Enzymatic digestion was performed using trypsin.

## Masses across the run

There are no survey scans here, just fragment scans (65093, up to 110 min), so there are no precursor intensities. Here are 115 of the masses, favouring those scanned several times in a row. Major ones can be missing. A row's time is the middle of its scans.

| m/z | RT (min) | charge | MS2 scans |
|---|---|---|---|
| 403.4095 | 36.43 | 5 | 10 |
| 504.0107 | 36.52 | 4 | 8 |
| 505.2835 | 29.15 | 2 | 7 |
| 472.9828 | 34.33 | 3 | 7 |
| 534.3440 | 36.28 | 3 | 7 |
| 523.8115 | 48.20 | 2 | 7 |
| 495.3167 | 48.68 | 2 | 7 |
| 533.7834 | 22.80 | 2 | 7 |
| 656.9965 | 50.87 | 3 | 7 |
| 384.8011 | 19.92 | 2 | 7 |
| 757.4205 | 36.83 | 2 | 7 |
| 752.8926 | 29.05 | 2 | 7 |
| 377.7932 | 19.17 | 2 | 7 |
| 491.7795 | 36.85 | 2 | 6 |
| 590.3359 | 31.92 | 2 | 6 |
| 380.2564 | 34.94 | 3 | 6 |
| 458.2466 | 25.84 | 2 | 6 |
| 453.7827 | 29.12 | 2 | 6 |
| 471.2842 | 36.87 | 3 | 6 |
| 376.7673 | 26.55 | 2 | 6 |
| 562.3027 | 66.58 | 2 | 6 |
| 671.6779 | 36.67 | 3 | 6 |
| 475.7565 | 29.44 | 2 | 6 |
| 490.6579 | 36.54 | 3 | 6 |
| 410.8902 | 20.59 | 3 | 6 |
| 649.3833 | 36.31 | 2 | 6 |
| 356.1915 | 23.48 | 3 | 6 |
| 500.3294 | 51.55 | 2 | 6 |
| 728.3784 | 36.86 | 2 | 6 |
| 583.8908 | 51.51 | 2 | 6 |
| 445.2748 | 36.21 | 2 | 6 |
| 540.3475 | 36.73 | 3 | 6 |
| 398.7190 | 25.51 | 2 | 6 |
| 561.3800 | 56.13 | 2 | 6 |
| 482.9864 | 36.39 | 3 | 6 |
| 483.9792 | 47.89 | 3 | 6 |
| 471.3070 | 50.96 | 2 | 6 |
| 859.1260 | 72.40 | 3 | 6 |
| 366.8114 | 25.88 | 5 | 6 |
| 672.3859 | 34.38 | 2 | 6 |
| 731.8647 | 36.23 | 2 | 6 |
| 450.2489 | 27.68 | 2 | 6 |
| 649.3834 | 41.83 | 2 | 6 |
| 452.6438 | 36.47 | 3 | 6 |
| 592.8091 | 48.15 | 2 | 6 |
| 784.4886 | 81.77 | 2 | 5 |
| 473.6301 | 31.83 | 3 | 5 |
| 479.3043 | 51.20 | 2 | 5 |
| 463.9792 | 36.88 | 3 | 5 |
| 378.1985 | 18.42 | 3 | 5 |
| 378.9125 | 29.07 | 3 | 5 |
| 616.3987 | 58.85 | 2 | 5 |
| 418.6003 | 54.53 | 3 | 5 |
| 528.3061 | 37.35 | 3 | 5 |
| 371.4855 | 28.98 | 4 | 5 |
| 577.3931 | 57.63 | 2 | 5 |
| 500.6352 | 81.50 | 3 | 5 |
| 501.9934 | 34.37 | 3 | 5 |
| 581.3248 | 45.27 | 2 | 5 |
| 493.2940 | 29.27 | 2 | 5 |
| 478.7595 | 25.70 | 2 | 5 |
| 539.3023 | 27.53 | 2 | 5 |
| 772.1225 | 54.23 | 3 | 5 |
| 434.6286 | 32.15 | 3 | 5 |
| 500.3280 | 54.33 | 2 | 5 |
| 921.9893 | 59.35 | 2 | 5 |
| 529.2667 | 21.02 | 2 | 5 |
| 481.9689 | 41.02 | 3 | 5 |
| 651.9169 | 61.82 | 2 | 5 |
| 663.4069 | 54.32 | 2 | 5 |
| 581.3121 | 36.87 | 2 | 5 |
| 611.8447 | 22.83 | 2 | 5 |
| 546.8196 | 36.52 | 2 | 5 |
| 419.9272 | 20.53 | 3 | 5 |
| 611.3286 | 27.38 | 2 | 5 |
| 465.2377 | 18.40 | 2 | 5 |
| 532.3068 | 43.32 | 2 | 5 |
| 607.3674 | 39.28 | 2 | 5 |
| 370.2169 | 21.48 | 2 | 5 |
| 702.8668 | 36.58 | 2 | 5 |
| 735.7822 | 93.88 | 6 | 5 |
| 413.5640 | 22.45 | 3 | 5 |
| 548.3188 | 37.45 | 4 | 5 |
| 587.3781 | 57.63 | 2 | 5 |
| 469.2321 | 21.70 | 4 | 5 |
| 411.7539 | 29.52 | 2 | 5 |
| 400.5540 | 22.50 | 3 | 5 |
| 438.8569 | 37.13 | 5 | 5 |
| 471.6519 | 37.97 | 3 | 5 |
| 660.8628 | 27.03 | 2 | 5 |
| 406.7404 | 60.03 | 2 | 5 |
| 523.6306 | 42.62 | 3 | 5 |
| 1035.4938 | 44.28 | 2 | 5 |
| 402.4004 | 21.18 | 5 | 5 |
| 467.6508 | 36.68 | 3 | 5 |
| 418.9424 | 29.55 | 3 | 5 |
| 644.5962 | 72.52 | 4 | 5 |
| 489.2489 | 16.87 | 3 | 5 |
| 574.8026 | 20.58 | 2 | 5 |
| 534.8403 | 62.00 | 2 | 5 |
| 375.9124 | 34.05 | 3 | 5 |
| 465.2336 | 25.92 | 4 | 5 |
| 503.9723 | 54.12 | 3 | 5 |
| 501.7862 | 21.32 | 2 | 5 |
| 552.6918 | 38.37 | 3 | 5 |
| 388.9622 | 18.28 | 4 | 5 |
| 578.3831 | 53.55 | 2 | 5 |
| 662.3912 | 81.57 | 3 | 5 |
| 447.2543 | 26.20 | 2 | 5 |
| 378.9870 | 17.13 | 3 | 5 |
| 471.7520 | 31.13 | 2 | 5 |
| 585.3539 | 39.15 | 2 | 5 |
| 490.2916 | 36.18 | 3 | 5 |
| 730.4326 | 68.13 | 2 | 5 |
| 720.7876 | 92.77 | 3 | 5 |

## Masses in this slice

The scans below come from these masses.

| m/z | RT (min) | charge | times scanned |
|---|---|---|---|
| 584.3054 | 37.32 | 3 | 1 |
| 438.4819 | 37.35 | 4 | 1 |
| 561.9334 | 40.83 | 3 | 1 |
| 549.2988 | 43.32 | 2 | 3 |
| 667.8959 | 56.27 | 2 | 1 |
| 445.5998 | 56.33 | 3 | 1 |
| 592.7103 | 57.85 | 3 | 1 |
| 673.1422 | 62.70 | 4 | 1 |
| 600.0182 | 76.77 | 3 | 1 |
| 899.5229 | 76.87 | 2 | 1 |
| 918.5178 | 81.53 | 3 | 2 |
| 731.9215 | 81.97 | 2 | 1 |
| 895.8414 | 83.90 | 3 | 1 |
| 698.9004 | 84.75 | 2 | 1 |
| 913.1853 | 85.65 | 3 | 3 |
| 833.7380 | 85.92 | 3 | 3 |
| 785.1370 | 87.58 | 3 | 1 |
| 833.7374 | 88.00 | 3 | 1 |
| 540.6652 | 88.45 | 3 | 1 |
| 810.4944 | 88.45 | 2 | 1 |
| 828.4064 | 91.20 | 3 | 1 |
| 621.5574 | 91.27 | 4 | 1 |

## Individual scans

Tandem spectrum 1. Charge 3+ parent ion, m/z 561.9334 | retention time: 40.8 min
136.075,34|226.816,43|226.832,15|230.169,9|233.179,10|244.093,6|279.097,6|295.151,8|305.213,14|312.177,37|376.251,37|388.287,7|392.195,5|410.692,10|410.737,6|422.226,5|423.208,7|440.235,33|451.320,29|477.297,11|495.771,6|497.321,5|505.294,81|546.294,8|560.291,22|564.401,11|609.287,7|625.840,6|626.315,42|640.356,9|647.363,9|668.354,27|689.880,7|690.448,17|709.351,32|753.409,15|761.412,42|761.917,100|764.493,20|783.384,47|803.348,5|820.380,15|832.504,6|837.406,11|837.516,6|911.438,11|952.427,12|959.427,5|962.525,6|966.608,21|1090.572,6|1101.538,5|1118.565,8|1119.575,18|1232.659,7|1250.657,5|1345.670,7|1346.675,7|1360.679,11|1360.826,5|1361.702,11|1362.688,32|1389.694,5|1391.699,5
ID: (tmtpro)-AEYDQM(ox)WQHR (confidence 99%)
Interpreted peaks: b2 = 505.294, b4 = 783.384, y4 = 626.315, y2 = 312.177, b1 = 376.251, imm. Y = 136.075, y3 = 440.235, y5-CH4SO = 709.351, b3 = 668.354, intact tag = 305.213, a2 = 477.297, y6-CH4SO = 837.406, b5 = 911.438, a3 = 640.356, y2-NH3 = 295.151, y4-NH3 = 609.287, y3-NH3 = 423.208, y3-H2O = 422.226

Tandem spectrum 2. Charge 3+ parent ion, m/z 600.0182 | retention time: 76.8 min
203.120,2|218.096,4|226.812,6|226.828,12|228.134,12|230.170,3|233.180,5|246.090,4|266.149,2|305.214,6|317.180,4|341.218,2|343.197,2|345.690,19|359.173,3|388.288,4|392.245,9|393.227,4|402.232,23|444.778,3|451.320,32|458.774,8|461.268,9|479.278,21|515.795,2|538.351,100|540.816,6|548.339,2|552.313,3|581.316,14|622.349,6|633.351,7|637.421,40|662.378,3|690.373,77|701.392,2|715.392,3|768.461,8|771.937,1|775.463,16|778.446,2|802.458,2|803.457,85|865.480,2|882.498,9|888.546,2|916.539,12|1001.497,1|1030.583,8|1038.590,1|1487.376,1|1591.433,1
ID: (tmtpro)-SSPGGLLNMVSK(tmtpro) (confidence 99%)
Interpreted peaks: y2 = 538.351, b6 = 803.457, b5 = 690.373, y3 = 637.421, y1 = 451.320, b2 = 479.278, a6 = 775.463, LN internal = 228.134, b7 = 916.539, b1 = 392.245, b2-H2O = 461.268, y5 = 882.498, b8 = 1030.583, y4 = 768.461, b4 = 633.351, intact tag = 305.214, NM internal = 246.090, NM-CO internal = 218.096, a5 = 662.378, LNM internal = 359.173, PGGLLN internal = 552.313, a3 = 548.339, LLN internal = 341.218, y5-NH3 = 865.480, a7 = 888.546

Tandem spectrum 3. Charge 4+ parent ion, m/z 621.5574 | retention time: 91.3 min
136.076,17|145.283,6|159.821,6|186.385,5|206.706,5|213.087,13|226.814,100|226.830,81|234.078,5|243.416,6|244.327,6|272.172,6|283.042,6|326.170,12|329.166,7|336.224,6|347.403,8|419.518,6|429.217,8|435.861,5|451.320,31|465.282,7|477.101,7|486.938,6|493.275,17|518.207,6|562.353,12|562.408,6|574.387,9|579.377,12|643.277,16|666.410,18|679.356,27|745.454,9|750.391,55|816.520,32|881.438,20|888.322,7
ID: (tmtpro)-GMWAMPDLMADMYSQK(tmtpro) (confidence 90%)
Interpreted peaks: b4 = 750.391, y1 = 451.320, b3 = 679.356, b5 = 881.438, y3 = 666.410, b2 = 493.275, imm. Y = 136.076, PDLMAD internal = 643.277, PDL internal = 326.170, y2 = 579.377, y2-NH3 = 562.353, a2 = 465.282

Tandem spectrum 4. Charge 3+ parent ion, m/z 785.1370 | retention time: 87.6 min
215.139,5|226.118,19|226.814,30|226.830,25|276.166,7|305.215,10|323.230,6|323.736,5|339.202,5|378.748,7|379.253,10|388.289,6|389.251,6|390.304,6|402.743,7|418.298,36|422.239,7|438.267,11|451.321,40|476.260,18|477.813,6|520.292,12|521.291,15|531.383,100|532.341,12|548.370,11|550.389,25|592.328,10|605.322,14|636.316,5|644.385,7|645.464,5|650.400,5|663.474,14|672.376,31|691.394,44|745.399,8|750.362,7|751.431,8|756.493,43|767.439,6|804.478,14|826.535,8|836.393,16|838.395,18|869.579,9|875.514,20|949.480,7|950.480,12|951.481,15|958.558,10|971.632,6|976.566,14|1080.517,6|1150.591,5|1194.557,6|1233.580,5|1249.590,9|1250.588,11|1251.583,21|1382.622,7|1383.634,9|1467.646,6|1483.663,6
ID: (tmtpro)-TDAVIATPLLNNYLVK(tmtpro) (confidence 99%)
Interpreted peaks: b4 = 691.394, y1 = 451.321, y2 = 550.389, b6 = 875.514, b2 = 521.291, y3 = 663.474, b5 = 804.478, b7 = 976.566, intact tag = 305.215, b7-H2O = 958.558, b3 = 592.328, y4 = 826.535, y3-H2O = 645.464
Likely interfering peptide: (tmtpro)-LLPQITMGNELSNDMLTR (3+), giving y2 = 276.166, y3 = 389.251, y4 = 520.292, b2 = 531.383, b4 = 756.493, y7 = 836.393, b5 = 869.579, y8 = 949.480, y11 = 1249.590

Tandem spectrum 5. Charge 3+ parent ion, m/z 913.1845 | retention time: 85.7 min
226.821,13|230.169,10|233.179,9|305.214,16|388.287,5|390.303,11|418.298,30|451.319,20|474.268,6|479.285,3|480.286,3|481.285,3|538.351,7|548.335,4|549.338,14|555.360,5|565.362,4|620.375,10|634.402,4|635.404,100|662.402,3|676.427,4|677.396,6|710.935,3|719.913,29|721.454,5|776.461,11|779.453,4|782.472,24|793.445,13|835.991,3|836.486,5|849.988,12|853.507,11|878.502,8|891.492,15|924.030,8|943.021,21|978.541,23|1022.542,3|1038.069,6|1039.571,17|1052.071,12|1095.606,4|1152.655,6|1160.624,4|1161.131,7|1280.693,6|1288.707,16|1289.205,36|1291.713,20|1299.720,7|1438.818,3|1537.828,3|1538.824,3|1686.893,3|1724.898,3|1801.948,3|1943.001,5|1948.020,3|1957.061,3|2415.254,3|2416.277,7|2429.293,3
ID: (tmtpro)-IMAGVDK(tmtpro)DFLGEAFPSK(tmtpro) (confidence 99%)
Interpreted peaks: y3 = 635.404, b1 = 418.298, b8++ = 719.913, y4 = 782.472, b13++ = 978.541, b12++ = 943.021, y1 = 451.319, y7 = 1039.571, intact tag = 305.214, b6 = 891.492, b2 = 549.338, b9++ = 793.445, b10++ = 849.988, b14++ = 1052.071, a1 = 390.303, b5 = 776.461, y5 = 853.507, b3 = 620.375, y11++ = 924.030, b11++ = 878.502, y9 = 1299.720, y2 = 538.351, y16++ 13C = 1161.131, b4 = 677.396, y8 = 1152.655, y5-NH3 = 836.486, DK(tmtpro) internal = 548.335, y16++ = 1160.624, b7++ = 662.402, y7-NH3 = 1022.542, b8 = 1438.818

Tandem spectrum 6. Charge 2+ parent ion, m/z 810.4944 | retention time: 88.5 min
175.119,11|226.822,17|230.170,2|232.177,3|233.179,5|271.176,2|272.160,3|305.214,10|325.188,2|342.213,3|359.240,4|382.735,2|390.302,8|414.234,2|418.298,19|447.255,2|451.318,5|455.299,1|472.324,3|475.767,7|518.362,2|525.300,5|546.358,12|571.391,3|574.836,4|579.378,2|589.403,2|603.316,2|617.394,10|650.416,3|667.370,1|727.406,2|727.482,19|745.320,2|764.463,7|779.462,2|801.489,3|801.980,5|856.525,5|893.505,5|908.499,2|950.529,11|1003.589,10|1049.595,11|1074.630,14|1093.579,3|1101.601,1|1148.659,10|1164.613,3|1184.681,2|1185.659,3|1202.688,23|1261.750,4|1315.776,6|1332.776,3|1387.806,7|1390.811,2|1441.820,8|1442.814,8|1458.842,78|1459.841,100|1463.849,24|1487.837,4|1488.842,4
ID: (tmtpro)-LQAFEGVVIAIR (confidence 99%)
Interpreted peaks: y11 = 1202.688, y7 = 727.482, b1 = 418.298, y10 = 1074.630, b2 = 546.358, y1 = 175.119, b7 = 1049.595, b6 = 950.529, intact tag = 305.214, b8 = 1148.659, y9 = 1003.589, b3 = 617.394, a1 = 390.302, b4 = 764.463, y8 = 856.525, precursor-NH3++ = 801.980, b5 = 893.505, b9 = 1261.750, y3 = 359.240, y5 = 571.391, b10 = 1332.776, y11-NH3 = 1185.659, y3-NH3 = 342.213, y4 = 472.324, precursor-H2O++ = 801.489, y2-NH3 = 271.176, y11-H2O = 1184.681, a2 = 518.362, a3 = 589.403, y4-NH3 = 455.299

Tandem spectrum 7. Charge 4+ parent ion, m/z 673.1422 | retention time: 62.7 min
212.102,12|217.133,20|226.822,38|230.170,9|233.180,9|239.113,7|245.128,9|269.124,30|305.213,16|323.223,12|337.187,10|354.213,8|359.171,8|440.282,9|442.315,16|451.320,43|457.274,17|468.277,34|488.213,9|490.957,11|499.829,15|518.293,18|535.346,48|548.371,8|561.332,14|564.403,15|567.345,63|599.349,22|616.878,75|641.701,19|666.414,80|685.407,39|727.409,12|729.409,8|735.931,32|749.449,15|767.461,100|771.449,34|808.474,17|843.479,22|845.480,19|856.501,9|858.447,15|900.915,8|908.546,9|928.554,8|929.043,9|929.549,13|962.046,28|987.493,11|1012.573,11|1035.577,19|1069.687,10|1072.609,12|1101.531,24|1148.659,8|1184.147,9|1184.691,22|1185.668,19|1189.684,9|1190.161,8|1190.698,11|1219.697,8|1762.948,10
ID: (tmtpro)-YVVTPNGLATHYADK(tmtpro)K(tmtpro) (confidence 99%)
Interpreted peaks: b4 = 767.461, b3 = 666.414, y5++ = 616.878, b2 = 567.345, y4++ = 535.346, y1 = 451.320, y6++ = 685.407, y8++ = 771.449, b1 = 468.277, y7++ = 735.931, PNG internal = 269.124, y12++ = 962.046, b7 = 1035.577, y12+++ = 641.701, y6+++ = 457.274, y2++ = 442.315, intact tag = 305.213, b4-H2O = 749.449, y3++ = 499.829, PN internal = 212.102, y7+++ = 490.957, y13++ = 1012.573, y4 = 1069.687, y10++ = 856.501, a1 = 440.282, b9 = 1219.697, b11++ = 729.409, b8 = 1148.659, TH internal = 239.113

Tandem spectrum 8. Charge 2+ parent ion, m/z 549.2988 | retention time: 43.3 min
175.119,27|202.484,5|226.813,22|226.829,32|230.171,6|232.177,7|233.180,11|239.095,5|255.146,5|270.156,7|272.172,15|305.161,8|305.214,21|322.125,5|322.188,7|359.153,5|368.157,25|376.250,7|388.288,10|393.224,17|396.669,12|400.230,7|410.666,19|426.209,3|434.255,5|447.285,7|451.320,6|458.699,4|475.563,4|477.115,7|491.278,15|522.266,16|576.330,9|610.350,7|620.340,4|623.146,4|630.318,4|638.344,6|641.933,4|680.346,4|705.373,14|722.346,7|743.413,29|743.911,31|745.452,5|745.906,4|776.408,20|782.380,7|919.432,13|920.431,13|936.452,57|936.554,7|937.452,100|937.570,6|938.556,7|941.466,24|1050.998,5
ID: (tmtpro)-AAEEAFR (confidence 99%)
Interpreted peaks: y1 = 175.119, intact tag = 305.214, b5 = 776.408, y3 = 393.224, y4 = 522.266, b4 = 705.373, b3 = 576.330, y2-NH3 = 305.161, b2 = 447.285, b1 = 376.250, y6 = 722.346, y2 = 322.188

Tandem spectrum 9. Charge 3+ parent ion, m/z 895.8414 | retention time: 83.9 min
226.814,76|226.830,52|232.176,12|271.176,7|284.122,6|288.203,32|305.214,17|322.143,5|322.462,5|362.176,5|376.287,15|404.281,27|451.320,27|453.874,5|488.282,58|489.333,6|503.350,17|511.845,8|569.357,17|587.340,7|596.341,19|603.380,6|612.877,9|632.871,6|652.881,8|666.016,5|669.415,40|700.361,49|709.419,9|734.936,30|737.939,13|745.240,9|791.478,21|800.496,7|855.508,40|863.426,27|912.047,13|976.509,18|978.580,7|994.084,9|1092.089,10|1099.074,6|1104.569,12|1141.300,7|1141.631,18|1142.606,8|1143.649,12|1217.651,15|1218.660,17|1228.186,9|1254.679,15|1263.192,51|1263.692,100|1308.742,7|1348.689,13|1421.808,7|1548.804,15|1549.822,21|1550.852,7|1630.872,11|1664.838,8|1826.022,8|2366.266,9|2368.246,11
ID: (tmtpro)-VVSK(tmtpro)DSLMLQLYPDAELR (confidence 99%)
Interpreted peaks: y4 = 488.282, y6 = 700.361, b7++ = 669.415, b10++ = 855.508, y2 = 288.203, b8++ = 734.936, y7 = 863.426, b1 = 404.281, b9++ = 791.478, y17++ = 1141.631, y8 = 976.509, intact tag = 305.214, y10 13C = 1218.660, b2 = 503.350, b5++ = 569.357, y13 = 1548.804, a1 = 376.287, y10 = 1217.651, y11 = 1348.689, b11++ = 912.047, y9 = 1104.569, y16++ = 1092.089, b6++ = 612.877, b4++ = 511.845, y2-NH3 = 271.176, PDA internal = 284.122

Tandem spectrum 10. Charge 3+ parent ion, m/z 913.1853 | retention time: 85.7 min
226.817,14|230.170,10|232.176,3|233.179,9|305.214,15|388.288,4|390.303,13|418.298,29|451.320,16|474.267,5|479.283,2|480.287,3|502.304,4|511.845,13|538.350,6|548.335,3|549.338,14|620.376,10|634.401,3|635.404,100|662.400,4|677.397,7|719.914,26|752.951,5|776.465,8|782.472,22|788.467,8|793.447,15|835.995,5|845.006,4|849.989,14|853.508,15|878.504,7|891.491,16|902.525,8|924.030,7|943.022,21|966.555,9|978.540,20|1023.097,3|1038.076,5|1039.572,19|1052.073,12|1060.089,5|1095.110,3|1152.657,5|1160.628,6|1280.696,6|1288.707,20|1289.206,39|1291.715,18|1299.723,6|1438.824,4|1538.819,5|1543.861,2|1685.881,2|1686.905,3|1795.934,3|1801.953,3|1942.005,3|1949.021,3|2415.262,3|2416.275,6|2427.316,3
Same precursor as scan 5 and at about the same time. The peaks in common include that scan's y3, y4, y5, y7, y8, y9, y11++ and y16++.
ID: (tmtpro)-IMAGVDK(tmtpro)DFLGEAFPSK(tmtpro) (confidence 99%)
Interpreted peaks: y3 = 635.404, b1 = 418.298, b8++ = 719.914, y4 = 782.472, b12++ = 943.022, b13++ = 978.540, y7 = 1039.572, b6 = 891.491, y1 = 451.320, intact tag = 305.214, y5 = 853.508, b9++ = 793.447, b2 = 549.338, b10++ = 849.989, a1 = 390.303, b14++ = 1052.073, b3 = 620.376, b5 = 776.465, y11++ = 924.030, b4 = 677.397, b11++ = 878.504, y9 = 1299.723, y16++ = 1160.628, y2 = 538.350, y8 = 1152.657, b7++ = 662.400, b8 = 1438.824, y15++ = 1095.110, DK(tmtpro) internal = 548.335

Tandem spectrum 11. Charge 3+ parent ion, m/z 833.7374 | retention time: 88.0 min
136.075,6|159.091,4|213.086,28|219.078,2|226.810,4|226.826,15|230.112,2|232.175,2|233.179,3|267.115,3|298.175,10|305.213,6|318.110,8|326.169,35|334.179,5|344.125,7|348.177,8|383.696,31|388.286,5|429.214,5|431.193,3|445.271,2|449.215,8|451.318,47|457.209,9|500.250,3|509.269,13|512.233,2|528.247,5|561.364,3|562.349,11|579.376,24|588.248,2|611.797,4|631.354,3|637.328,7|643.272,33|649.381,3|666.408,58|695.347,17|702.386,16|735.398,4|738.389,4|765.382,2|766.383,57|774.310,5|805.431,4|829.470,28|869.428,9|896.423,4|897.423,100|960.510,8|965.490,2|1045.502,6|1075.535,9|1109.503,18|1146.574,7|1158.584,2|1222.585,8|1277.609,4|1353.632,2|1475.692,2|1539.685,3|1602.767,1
Against scan 3, the neutral mass is about 15.99 Da heavier. Shared peaks include that scan's y1, y2 and y3. Moved by the same mass: scan 3's b2 to 509.269, b3 to 695.347, b4 to 766.383, b5 to 897.423.
ID: (tmtpro)-GM(ox)WAMPDLMADMYSQK(tmtpro) (confidence 99%)
Interpreted peaks: b5 = 897.423, y3 = 666.408, b4 = 766.383, y1 = 451.318, PDL internal = 326.169, PDLMAD internal = 643.272, PD internal = 213.086, y4 = 829.470, y2 = 579.376, b7 = 1109.503, b3 = 695.347, b4-CH4SO = 702.386, b2 = 509.269, y2-NH3 = 562.349, y6 = 1075.535, MPDL internal = 457.209, a5 = 869.428, MAD internal = 318.110, b8 = 1222.585, y5 = 960.510, y7 = 1146.574, MPD internal = 344.125, imm. Y = 136.075, b7-CH4SO = 1045.502, intact tag = 305.213, PDLMA internal = 528.247, a4 = 738.389, imm. W = 159.091, y8 = 1277.609, y2-H2O = 561.364, y3-NH3 = 649.381, DLMA internal = 431.193, b11 = 1539.685, b9 = 1353.632, b11-CH4SO = 1475.692, b8-CH4SO = 1158.584, b2-CH4SO = 445.271, y11 = 1602.767

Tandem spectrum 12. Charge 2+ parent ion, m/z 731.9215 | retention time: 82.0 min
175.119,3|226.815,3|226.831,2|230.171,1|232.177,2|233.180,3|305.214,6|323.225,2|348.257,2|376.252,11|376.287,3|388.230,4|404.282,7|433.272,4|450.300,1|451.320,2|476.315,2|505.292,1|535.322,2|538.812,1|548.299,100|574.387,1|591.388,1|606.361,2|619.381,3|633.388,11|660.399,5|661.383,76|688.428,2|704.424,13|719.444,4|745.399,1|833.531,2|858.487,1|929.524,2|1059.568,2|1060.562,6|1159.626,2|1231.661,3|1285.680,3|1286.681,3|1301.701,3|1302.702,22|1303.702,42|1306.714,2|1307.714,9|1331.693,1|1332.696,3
ID: (tmtpro)-VMALINEAAAR (confidence 90%)
Interpreted peaks: b1 = 404.282, intact tag = 305.214, y4 = 388.230, b4 = 719.444, a1 = 376.287, y1 = 175.119, b3 = 606.361, y10 = 1059.568, b2 = 535.322

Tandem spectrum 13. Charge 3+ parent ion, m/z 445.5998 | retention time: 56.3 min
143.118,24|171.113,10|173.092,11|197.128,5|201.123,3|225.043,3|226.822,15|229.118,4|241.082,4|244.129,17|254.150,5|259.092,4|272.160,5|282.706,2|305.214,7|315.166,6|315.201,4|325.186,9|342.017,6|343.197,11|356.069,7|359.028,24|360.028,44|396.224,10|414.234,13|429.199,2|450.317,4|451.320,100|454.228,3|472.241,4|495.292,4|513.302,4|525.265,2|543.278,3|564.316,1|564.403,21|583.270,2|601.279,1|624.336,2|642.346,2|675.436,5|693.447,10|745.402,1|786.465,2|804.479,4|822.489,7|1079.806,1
ID: AVTAAVEELK(tmtpro) (confidence 99%)
Interpreted peaks: y1 = 451.320, a2 = 143.118, y2 = 564.403, TAA internal = 244.129, b5 = 414.234, TA internal = 173.092, b4 = 343.197, b5-H2O = 396.224, b2 = 171.113, y3 = 693.447, b4-H2O = 325.186, intact tag = 305.214, y4 = 822.489, b3-H2O = 254.150, b3 = 272.160, y3-H2O = 675.436, a4 = 315.201, y4-H2O = 804.479, b6 = 513.302, VE internal = 229.118, b6-H2O = 495.292, EE internal = 259.092, EE-H2O internal = 241.082, VT internal = 201.123, y2++ = 282.706, b7-H2O = 624.336, b7 = 642.346, AVEE internal = 429.199

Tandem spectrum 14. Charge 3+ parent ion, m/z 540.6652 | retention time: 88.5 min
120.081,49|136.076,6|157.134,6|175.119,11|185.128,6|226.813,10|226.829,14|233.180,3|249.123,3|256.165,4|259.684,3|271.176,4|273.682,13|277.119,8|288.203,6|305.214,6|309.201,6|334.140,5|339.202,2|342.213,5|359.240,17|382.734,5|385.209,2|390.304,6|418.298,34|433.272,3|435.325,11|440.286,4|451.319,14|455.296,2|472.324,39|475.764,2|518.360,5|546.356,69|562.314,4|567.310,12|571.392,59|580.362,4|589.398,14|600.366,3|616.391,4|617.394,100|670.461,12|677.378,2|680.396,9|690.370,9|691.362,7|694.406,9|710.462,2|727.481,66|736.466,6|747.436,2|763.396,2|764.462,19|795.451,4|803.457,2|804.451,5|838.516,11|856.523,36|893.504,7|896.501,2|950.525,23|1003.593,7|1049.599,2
The same neutral mass as scan 6, at another charge and at about the same time. The peaks in common include scan 6's b7, y1, y3, y4, y5, y7, y8 and y9.
ID: (tmtpro)-LQAFEGVVIAIR (confidence 99%)
Interpreted peaks: b3 = 617.394, b2 = 546.356, y7 = 727.481, y5 = 571.392, imm. F = 120.081, y4 = 472.324, y8 = 856.523, b1 = 418.298, b6 = 950.525, b4 = 764.462, y3 = 359.240, a3 = 589.398, y6 = 670.461, y1 = 175.119, y8-H2O = 838.516, FE internal = 277.119, y9 = 1003.593, b5 = 893.504, IA-CO internal = 157.134, intact tag = 305.214, IA internal = 185.128, a1 = 390.304, y2 = 288.203, a4 = 736.466, y3-NH3 = 342.213, FEG internal = 334.140, a2 = 518.360, GVV internal = 256.165, y2-NH3 = 271.176, FE-CO internal = 249.123, b3-NH3 = 600.366, b4-NH3 = 747.436, y4-NH3 = 455.296, EGVV internal = 385.209, b7 = 1049.599, y7-NH3 = 710.462

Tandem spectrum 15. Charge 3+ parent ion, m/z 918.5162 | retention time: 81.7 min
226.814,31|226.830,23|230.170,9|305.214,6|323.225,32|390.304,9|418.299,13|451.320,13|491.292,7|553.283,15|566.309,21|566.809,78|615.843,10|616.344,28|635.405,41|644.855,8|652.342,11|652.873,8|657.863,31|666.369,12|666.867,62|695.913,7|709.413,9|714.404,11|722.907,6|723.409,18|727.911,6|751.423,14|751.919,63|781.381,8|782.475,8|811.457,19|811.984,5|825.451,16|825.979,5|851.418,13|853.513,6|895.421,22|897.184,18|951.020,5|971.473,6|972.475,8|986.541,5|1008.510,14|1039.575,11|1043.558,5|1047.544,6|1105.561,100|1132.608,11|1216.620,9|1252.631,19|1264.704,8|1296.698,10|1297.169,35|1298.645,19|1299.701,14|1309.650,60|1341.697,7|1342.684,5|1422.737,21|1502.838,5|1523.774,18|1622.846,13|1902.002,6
Compared with scan 10, this peptide measures about 15.99 Da heavier. Shared peaks include that scan's b1, y1, y3, y4, y5 and y7. Moved by the same mass, divided by the ion's charge: that scan's b8++ to 727.911, b12++ to 951.020, b13++ to 986.541.
ID: (tmtpro)-IM(ox)AGVDK(tmtpro)DFLGEAFPSK(tmtpro) (confidence 90%)
Interpreted peaks: y3 = 635.405, precursor-CH4SO+++ = 897.184, y1 = 451.320, b1 = 418.299, y7 = 1039.575, a1 = 390.304, y4 = 782.475, intact tag = 305.214, y5 = 853.513, b8++ = 727.911, b13++ = 986.541, b12++ = 951.020

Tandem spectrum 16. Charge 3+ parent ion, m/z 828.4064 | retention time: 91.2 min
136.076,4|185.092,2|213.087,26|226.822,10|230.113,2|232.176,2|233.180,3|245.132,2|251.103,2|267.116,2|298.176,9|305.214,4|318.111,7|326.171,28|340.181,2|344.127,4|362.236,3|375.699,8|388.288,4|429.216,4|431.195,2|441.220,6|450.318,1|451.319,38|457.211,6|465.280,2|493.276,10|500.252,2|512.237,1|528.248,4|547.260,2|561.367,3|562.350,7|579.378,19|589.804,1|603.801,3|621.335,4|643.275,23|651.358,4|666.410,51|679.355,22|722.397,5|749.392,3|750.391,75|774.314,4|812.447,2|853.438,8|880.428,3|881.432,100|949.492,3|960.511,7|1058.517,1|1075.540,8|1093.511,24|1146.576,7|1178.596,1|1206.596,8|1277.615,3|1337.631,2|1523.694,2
Same neutral mass as scan 3, in a different charge state and at about the same time. The peaks in common include that scan's b2, b3, b4, b5, y1, y2 and y3.
ID: (tmtpro)-GMWAMPDLMADMYSQK(tmtpro) (confidence 99%)
Interpreted peaks: b5 = 881.432, b4 = 750.391, y3 = 666.410, y1 = 451.319, PDL internal = 326.171, PD internal = 213.087, b7 = 1093.511, PDLMAD internal = 643.275, b3 = 679.355, y2 = 579.378, b2 = 493.276, b8 = 1206.596, y6 = 1075.540, a5 = 853.438, MAD internal = 318.111, y7 = 1146.576, y2-NH3 = 562.350, y5 = 960.511, MPDL internal = 457.211, a4 = 722.397, imm. Y = 136.076, MPD internal = 344.127, intact tag = 305.214, a3 = 651.358, PDLMA internal = 528.248, b1 = 362.236, y8 = 1277.615, y2-H2O = 561.367, b11 = 1523.694, DLMA internal = 431.195, PD-CO internal = 185.092, y4-NH3 = 812.447, YS internal = 251.103, LM internal = 245.132, a2 = 465.280, b9 = 1337.631, y6-NH3 = 1058.517, a8 = 1178.596

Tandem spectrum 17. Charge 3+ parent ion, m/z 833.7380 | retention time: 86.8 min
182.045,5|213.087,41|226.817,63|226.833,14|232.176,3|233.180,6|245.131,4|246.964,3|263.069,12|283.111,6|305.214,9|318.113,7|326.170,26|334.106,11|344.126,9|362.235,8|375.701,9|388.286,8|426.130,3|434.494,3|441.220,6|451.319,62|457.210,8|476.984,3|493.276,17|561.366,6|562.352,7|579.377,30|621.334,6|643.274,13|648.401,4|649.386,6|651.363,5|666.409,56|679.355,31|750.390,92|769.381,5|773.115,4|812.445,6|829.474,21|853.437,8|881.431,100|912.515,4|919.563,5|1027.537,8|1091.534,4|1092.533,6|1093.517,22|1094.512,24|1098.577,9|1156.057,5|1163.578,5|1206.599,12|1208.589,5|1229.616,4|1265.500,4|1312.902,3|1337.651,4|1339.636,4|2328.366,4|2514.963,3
The same precursor as scan 11. A modification may sit on another residue here, which would move the fragments between the two sites. Recurring here: that scan's y1, y2, y3 and y4.
ID: (tmtpro)-GMWAMPDLMADM(ox)YSQK(tmtpro) (confidence 95%)
Interpreted peaks: b5 = 881.431, b4 = 750.390, y1 = 451.319, y3 = 666.409, PD internal = 213.087, b3 = 679.355, y2 = 579.377, PDL internal = 326.170, b7 13C = 1094.512, b7 = 1093.517, y4 = 829.474, b2 = 493.276, PDLMAD internal = 643.274, DM(ox) internal = 263.069, b8 = 1206.599, ADM(ox) internal = 334.106, intact tag = 305.214, y7-CH4SO = 1098.577, MPD internal = 344.126, MPDL internal = 457.210, b1 = 362.235, y6-CH4SO = 1027.537, a5 = 853.437, MAD internal = 318.113, y2-NH3 = 562.352, y6 13C = 1092.533, y4-NH3 = 812.445, y2-H2O = 561.366, y3-NH3 = 649.386, a3 = 651.363, y6 = 1091.534, y5-CH4SO = 912.515, y3-H2O = 648.401, LM internal = 245.131, y8-CH4SO = 1229.616, DM(ox)Y internal = 426.130

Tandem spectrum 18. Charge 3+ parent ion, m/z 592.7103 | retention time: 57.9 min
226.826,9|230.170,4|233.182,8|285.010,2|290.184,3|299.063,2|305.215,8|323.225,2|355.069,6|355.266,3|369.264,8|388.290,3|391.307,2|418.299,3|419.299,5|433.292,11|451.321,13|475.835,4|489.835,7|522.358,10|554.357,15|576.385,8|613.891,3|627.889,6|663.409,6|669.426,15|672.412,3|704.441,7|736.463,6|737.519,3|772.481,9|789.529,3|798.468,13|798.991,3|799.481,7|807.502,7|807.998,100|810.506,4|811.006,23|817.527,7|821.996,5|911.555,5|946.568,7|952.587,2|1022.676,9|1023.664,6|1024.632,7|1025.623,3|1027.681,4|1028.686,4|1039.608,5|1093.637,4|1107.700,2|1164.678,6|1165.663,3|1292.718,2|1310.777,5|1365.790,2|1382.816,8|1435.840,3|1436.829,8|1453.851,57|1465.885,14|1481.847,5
ID: (tmtpro)-K(tmtpro)QIEFAK(tmtpro) (confidence 65%); or (tmtpro)-K(tmtpro)QLEFAK(tmtpro) (confidence 35%)
Mass alone cannot separate the I and L versions.
Interpreted peaks (first sequence): b4++ = 554.357, y3 = 669.426, y1 = 451.321, y4 = 798.468, b2++ = 433.292, y2 = 522.358, b1++ = 369.264, intact tag = 305.215, b3++ = 489.835, b5++ = 627.889, b6++ = 663.409, y5 = 911.555, y6 = 1039.608, b1 = 737.519, b4 = 1107.700

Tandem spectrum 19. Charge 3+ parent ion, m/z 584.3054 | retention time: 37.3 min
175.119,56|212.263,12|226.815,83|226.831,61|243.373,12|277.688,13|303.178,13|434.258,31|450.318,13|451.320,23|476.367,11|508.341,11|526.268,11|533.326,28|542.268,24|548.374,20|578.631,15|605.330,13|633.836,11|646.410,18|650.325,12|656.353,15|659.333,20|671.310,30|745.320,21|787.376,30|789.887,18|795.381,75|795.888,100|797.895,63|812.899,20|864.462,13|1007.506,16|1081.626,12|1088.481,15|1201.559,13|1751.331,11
ID: (tmtpro)-EVLYRDETHER (confidence 99%)
Interpreted peaks: y1 = 175.119, b1 = 434.258, y5 = 671.310, b2 = 533.326, y4 = 542.268, y10++ = 659.333, b3 = 646.410, y8-NH3 = 1088.481, precursor-NH3+++ = 578.631, b7++ = 605.330, y9-NH3 = 1201.559, y10-H2O++ = 650.325

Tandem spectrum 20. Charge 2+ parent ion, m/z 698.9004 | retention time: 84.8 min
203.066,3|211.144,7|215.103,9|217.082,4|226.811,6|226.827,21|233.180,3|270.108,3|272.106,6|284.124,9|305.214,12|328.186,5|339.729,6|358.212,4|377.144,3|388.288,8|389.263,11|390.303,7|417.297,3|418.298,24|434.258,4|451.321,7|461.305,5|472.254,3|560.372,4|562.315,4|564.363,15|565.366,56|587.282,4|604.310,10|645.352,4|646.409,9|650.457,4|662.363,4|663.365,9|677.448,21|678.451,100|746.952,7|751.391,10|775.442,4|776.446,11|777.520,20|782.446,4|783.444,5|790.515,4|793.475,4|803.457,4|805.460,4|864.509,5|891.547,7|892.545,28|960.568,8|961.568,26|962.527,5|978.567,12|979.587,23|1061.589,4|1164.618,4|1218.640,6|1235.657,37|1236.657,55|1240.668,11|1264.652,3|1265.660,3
ID: (tmtpro)-IVEFANMIR (confidence 90%)
Interpreted peaks: b1 = 418.298, b6 = 978.567, intact tag = 305.214, y6 = 751.391, b3 = 646.409, a1 = 390.303, b5 = 864.509, b4 = 793.475

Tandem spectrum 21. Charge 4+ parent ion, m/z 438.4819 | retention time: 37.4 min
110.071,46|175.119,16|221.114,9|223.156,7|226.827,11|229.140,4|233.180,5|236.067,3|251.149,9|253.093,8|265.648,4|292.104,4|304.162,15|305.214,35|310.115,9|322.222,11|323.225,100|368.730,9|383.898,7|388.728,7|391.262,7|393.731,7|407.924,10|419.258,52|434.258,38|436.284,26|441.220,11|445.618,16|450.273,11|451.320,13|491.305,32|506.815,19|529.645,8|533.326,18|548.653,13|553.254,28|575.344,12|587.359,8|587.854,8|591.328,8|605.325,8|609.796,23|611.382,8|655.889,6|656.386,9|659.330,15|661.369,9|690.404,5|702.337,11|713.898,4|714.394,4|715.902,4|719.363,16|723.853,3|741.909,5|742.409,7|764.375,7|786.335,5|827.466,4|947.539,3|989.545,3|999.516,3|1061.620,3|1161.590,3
Same neutral mass as scan 19, at another charge and at about the same time. Recurring here: that scan's b1, b2, b7++, y1 and y10++.
ID: (tmtpro)-EVLYRDETHER (confidence 99%)
Interpreted peaks: imm. H = 110.071, b1 = 434.258, intact tag = 305.214, y8++ = 553.254, y9++ = 609.796, b2 = 533.326, y1 = 175.119, y10++ = 659.330, y2 = 304.162, y3 = 441.220, y3++ = 221.114, b7++ = 605.325, y6 = 786.335

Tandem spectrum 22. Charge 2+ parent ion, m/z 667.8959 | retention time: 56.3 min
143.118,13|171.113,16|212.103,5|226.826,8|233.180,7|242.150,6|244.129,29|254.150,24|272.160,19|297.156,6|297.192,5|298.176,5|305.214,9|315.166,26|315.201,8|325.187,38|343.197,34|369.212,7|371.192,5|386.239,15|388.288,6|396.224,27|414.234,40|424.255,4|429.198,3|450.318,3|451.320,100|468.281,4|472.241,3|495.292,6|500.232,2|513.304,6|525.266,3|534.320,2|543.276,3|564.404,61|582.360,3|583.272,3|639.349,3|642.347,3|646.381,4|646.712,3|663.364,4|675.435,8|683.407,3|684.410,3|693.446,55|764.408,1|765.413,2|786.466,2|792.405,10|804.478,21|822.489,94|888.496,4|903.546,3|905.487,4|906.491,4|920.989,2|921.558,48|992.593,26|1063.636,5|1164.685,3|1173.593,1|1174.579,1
The same neutral mass as scan 13, in a different charge state and at about the same time. The peaks in common include scan 13's b4, b5, b6, b7, y1, y2, y3 and y4.
ID: AVTAAVEELK(tmtpro) (confidence 99%)
Interpreted peaks: y1 = 451.320, y4 = 822.489, y2 = 564.404, y3 = 693.446, y5 = 921.558, b5 = 414.234, b4-H2O = 325.187, b4 = 343.197, TAA internal = 244.129, b5-H2O = 396.224, y6 = 992.593, b3-H2O = 254.150, y4-H2O = 804.478, b3 = 272.160, b2 = 171.113, a5 = 386.239, a2 = 143.118, intact tag = 305.214, y3-H2O = 675.435, a4 = 315.201, AAV internal = 242.150, b6-H2O = 495.292, b6 = 513.304, AAVE internal = 371.192, y7 = 1063.636, y8 = 1164.685, AVEE internal = 429.198, b7 = 642.347, y5-H2O = 903.546

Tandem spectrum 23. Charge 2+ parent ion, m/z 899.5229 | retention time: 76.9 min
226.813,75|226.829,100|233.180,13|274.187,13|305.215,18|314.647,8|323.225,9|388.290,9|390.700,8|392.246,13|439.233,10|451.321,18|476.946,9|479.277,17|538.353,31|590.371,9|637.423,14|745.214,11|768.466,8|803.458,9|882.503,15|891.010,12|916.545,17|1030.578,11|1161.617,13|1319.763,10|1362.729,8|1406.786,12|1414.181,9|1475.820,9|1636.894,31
The same neutral mass as scan 2, at another charge and at about the same time. Recurring here: that scan's b6, b7, b8, y1, y2, y3, y4 and y5.
ID: (tmtpro)-SSPGGLLNMVSK(tmtpro) (confidence 99%)
Interpreted peaks: y2 = 538.353, y1 = 451.321, intact tag = 305.215, b2 = 479.277, b7 = 916.545, y5 = 882.503, y3 = 637.423, b9 = 1161.617, b1 = 392.246, precursor-NH3++ = 891.010, y11 = 1406.786, b8 = 1030.578, y10 = 1319.763, b6 = 803.458, y4 = 768.466

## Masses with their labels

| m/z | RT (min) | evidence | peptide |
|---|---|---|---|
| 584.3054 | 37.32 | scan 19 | (tmtpro)-EVLYRDETHER |
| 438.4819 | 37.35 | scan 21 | (tmtpro)-EVLYRDETHER |
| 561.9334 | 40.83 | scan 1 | (tmtpro)-AEYDQM(ox)WQHR |
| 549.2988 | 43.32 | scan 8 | (tmtpro)-AAEEAFR |
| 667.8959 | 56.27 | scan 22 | AVTAAVEELK(tmtpro) |
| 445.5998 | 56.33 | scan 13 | AVTAAVEELK(tmtpro) |
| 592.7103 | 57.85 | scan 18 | (tmtpro)-K(tmtpro)QIEFAK(tmtpro) (I or L uncertain) |
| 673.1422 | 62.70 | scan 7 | (tmtpro)-YVVTPNGLATHYADK(tmtpro)K(tmtpro) |
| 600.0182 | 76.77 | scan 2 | (tmtpro)-SSPGGLLNMVSK(tmtpro) |
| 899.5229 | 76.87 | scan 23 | (tmtpro)-SSPGGLLNMVSK(tmtpro) |
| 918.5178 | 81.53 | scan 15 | (tmtpro)-IM(ox)AGVDK(tmtpro)DFLGEAFPSK(tmtpro) |
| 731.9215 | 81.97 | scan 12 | (tmtpro)-VMALINEAAAR |
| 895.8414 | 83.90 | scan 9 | (tmtpro)-VVSK(tmtpro)DSLMLQLYPDAELR |
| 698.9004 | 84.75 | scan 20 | (tmtpro)-IVEFANMIR |
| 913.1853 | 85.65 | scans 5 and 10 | (tmtpro)-IMAGVDK(tmtpro)DFLGEAFPSK(tmtpro) |
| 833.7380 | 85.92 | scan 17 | (tmtpro)-GMWAMPDLMADM(ox)YSQK(tmtpro) |
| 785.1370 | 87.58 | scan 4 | (tmtpro)-TDAVIATPLLNNYLVK(tmtpro) |
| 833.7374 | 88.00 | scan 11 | (tmtpro)-GM(ox)WAMPDLMADMYSQK(tmtpro) |
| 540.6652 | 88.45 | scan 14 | (tmtpro)-LQAFEGVVIAIR |
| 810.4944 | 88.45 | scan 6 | (tmtpro)-LQAFEGVVIAIR |
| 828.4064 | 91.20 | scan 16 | (tmtpro)-GMWAMPDLMADMYSQK(tmtpro) |
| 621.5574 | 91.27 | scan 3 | (tmtpro)-GMWAMPDLMADMYSQK(tmtpro) |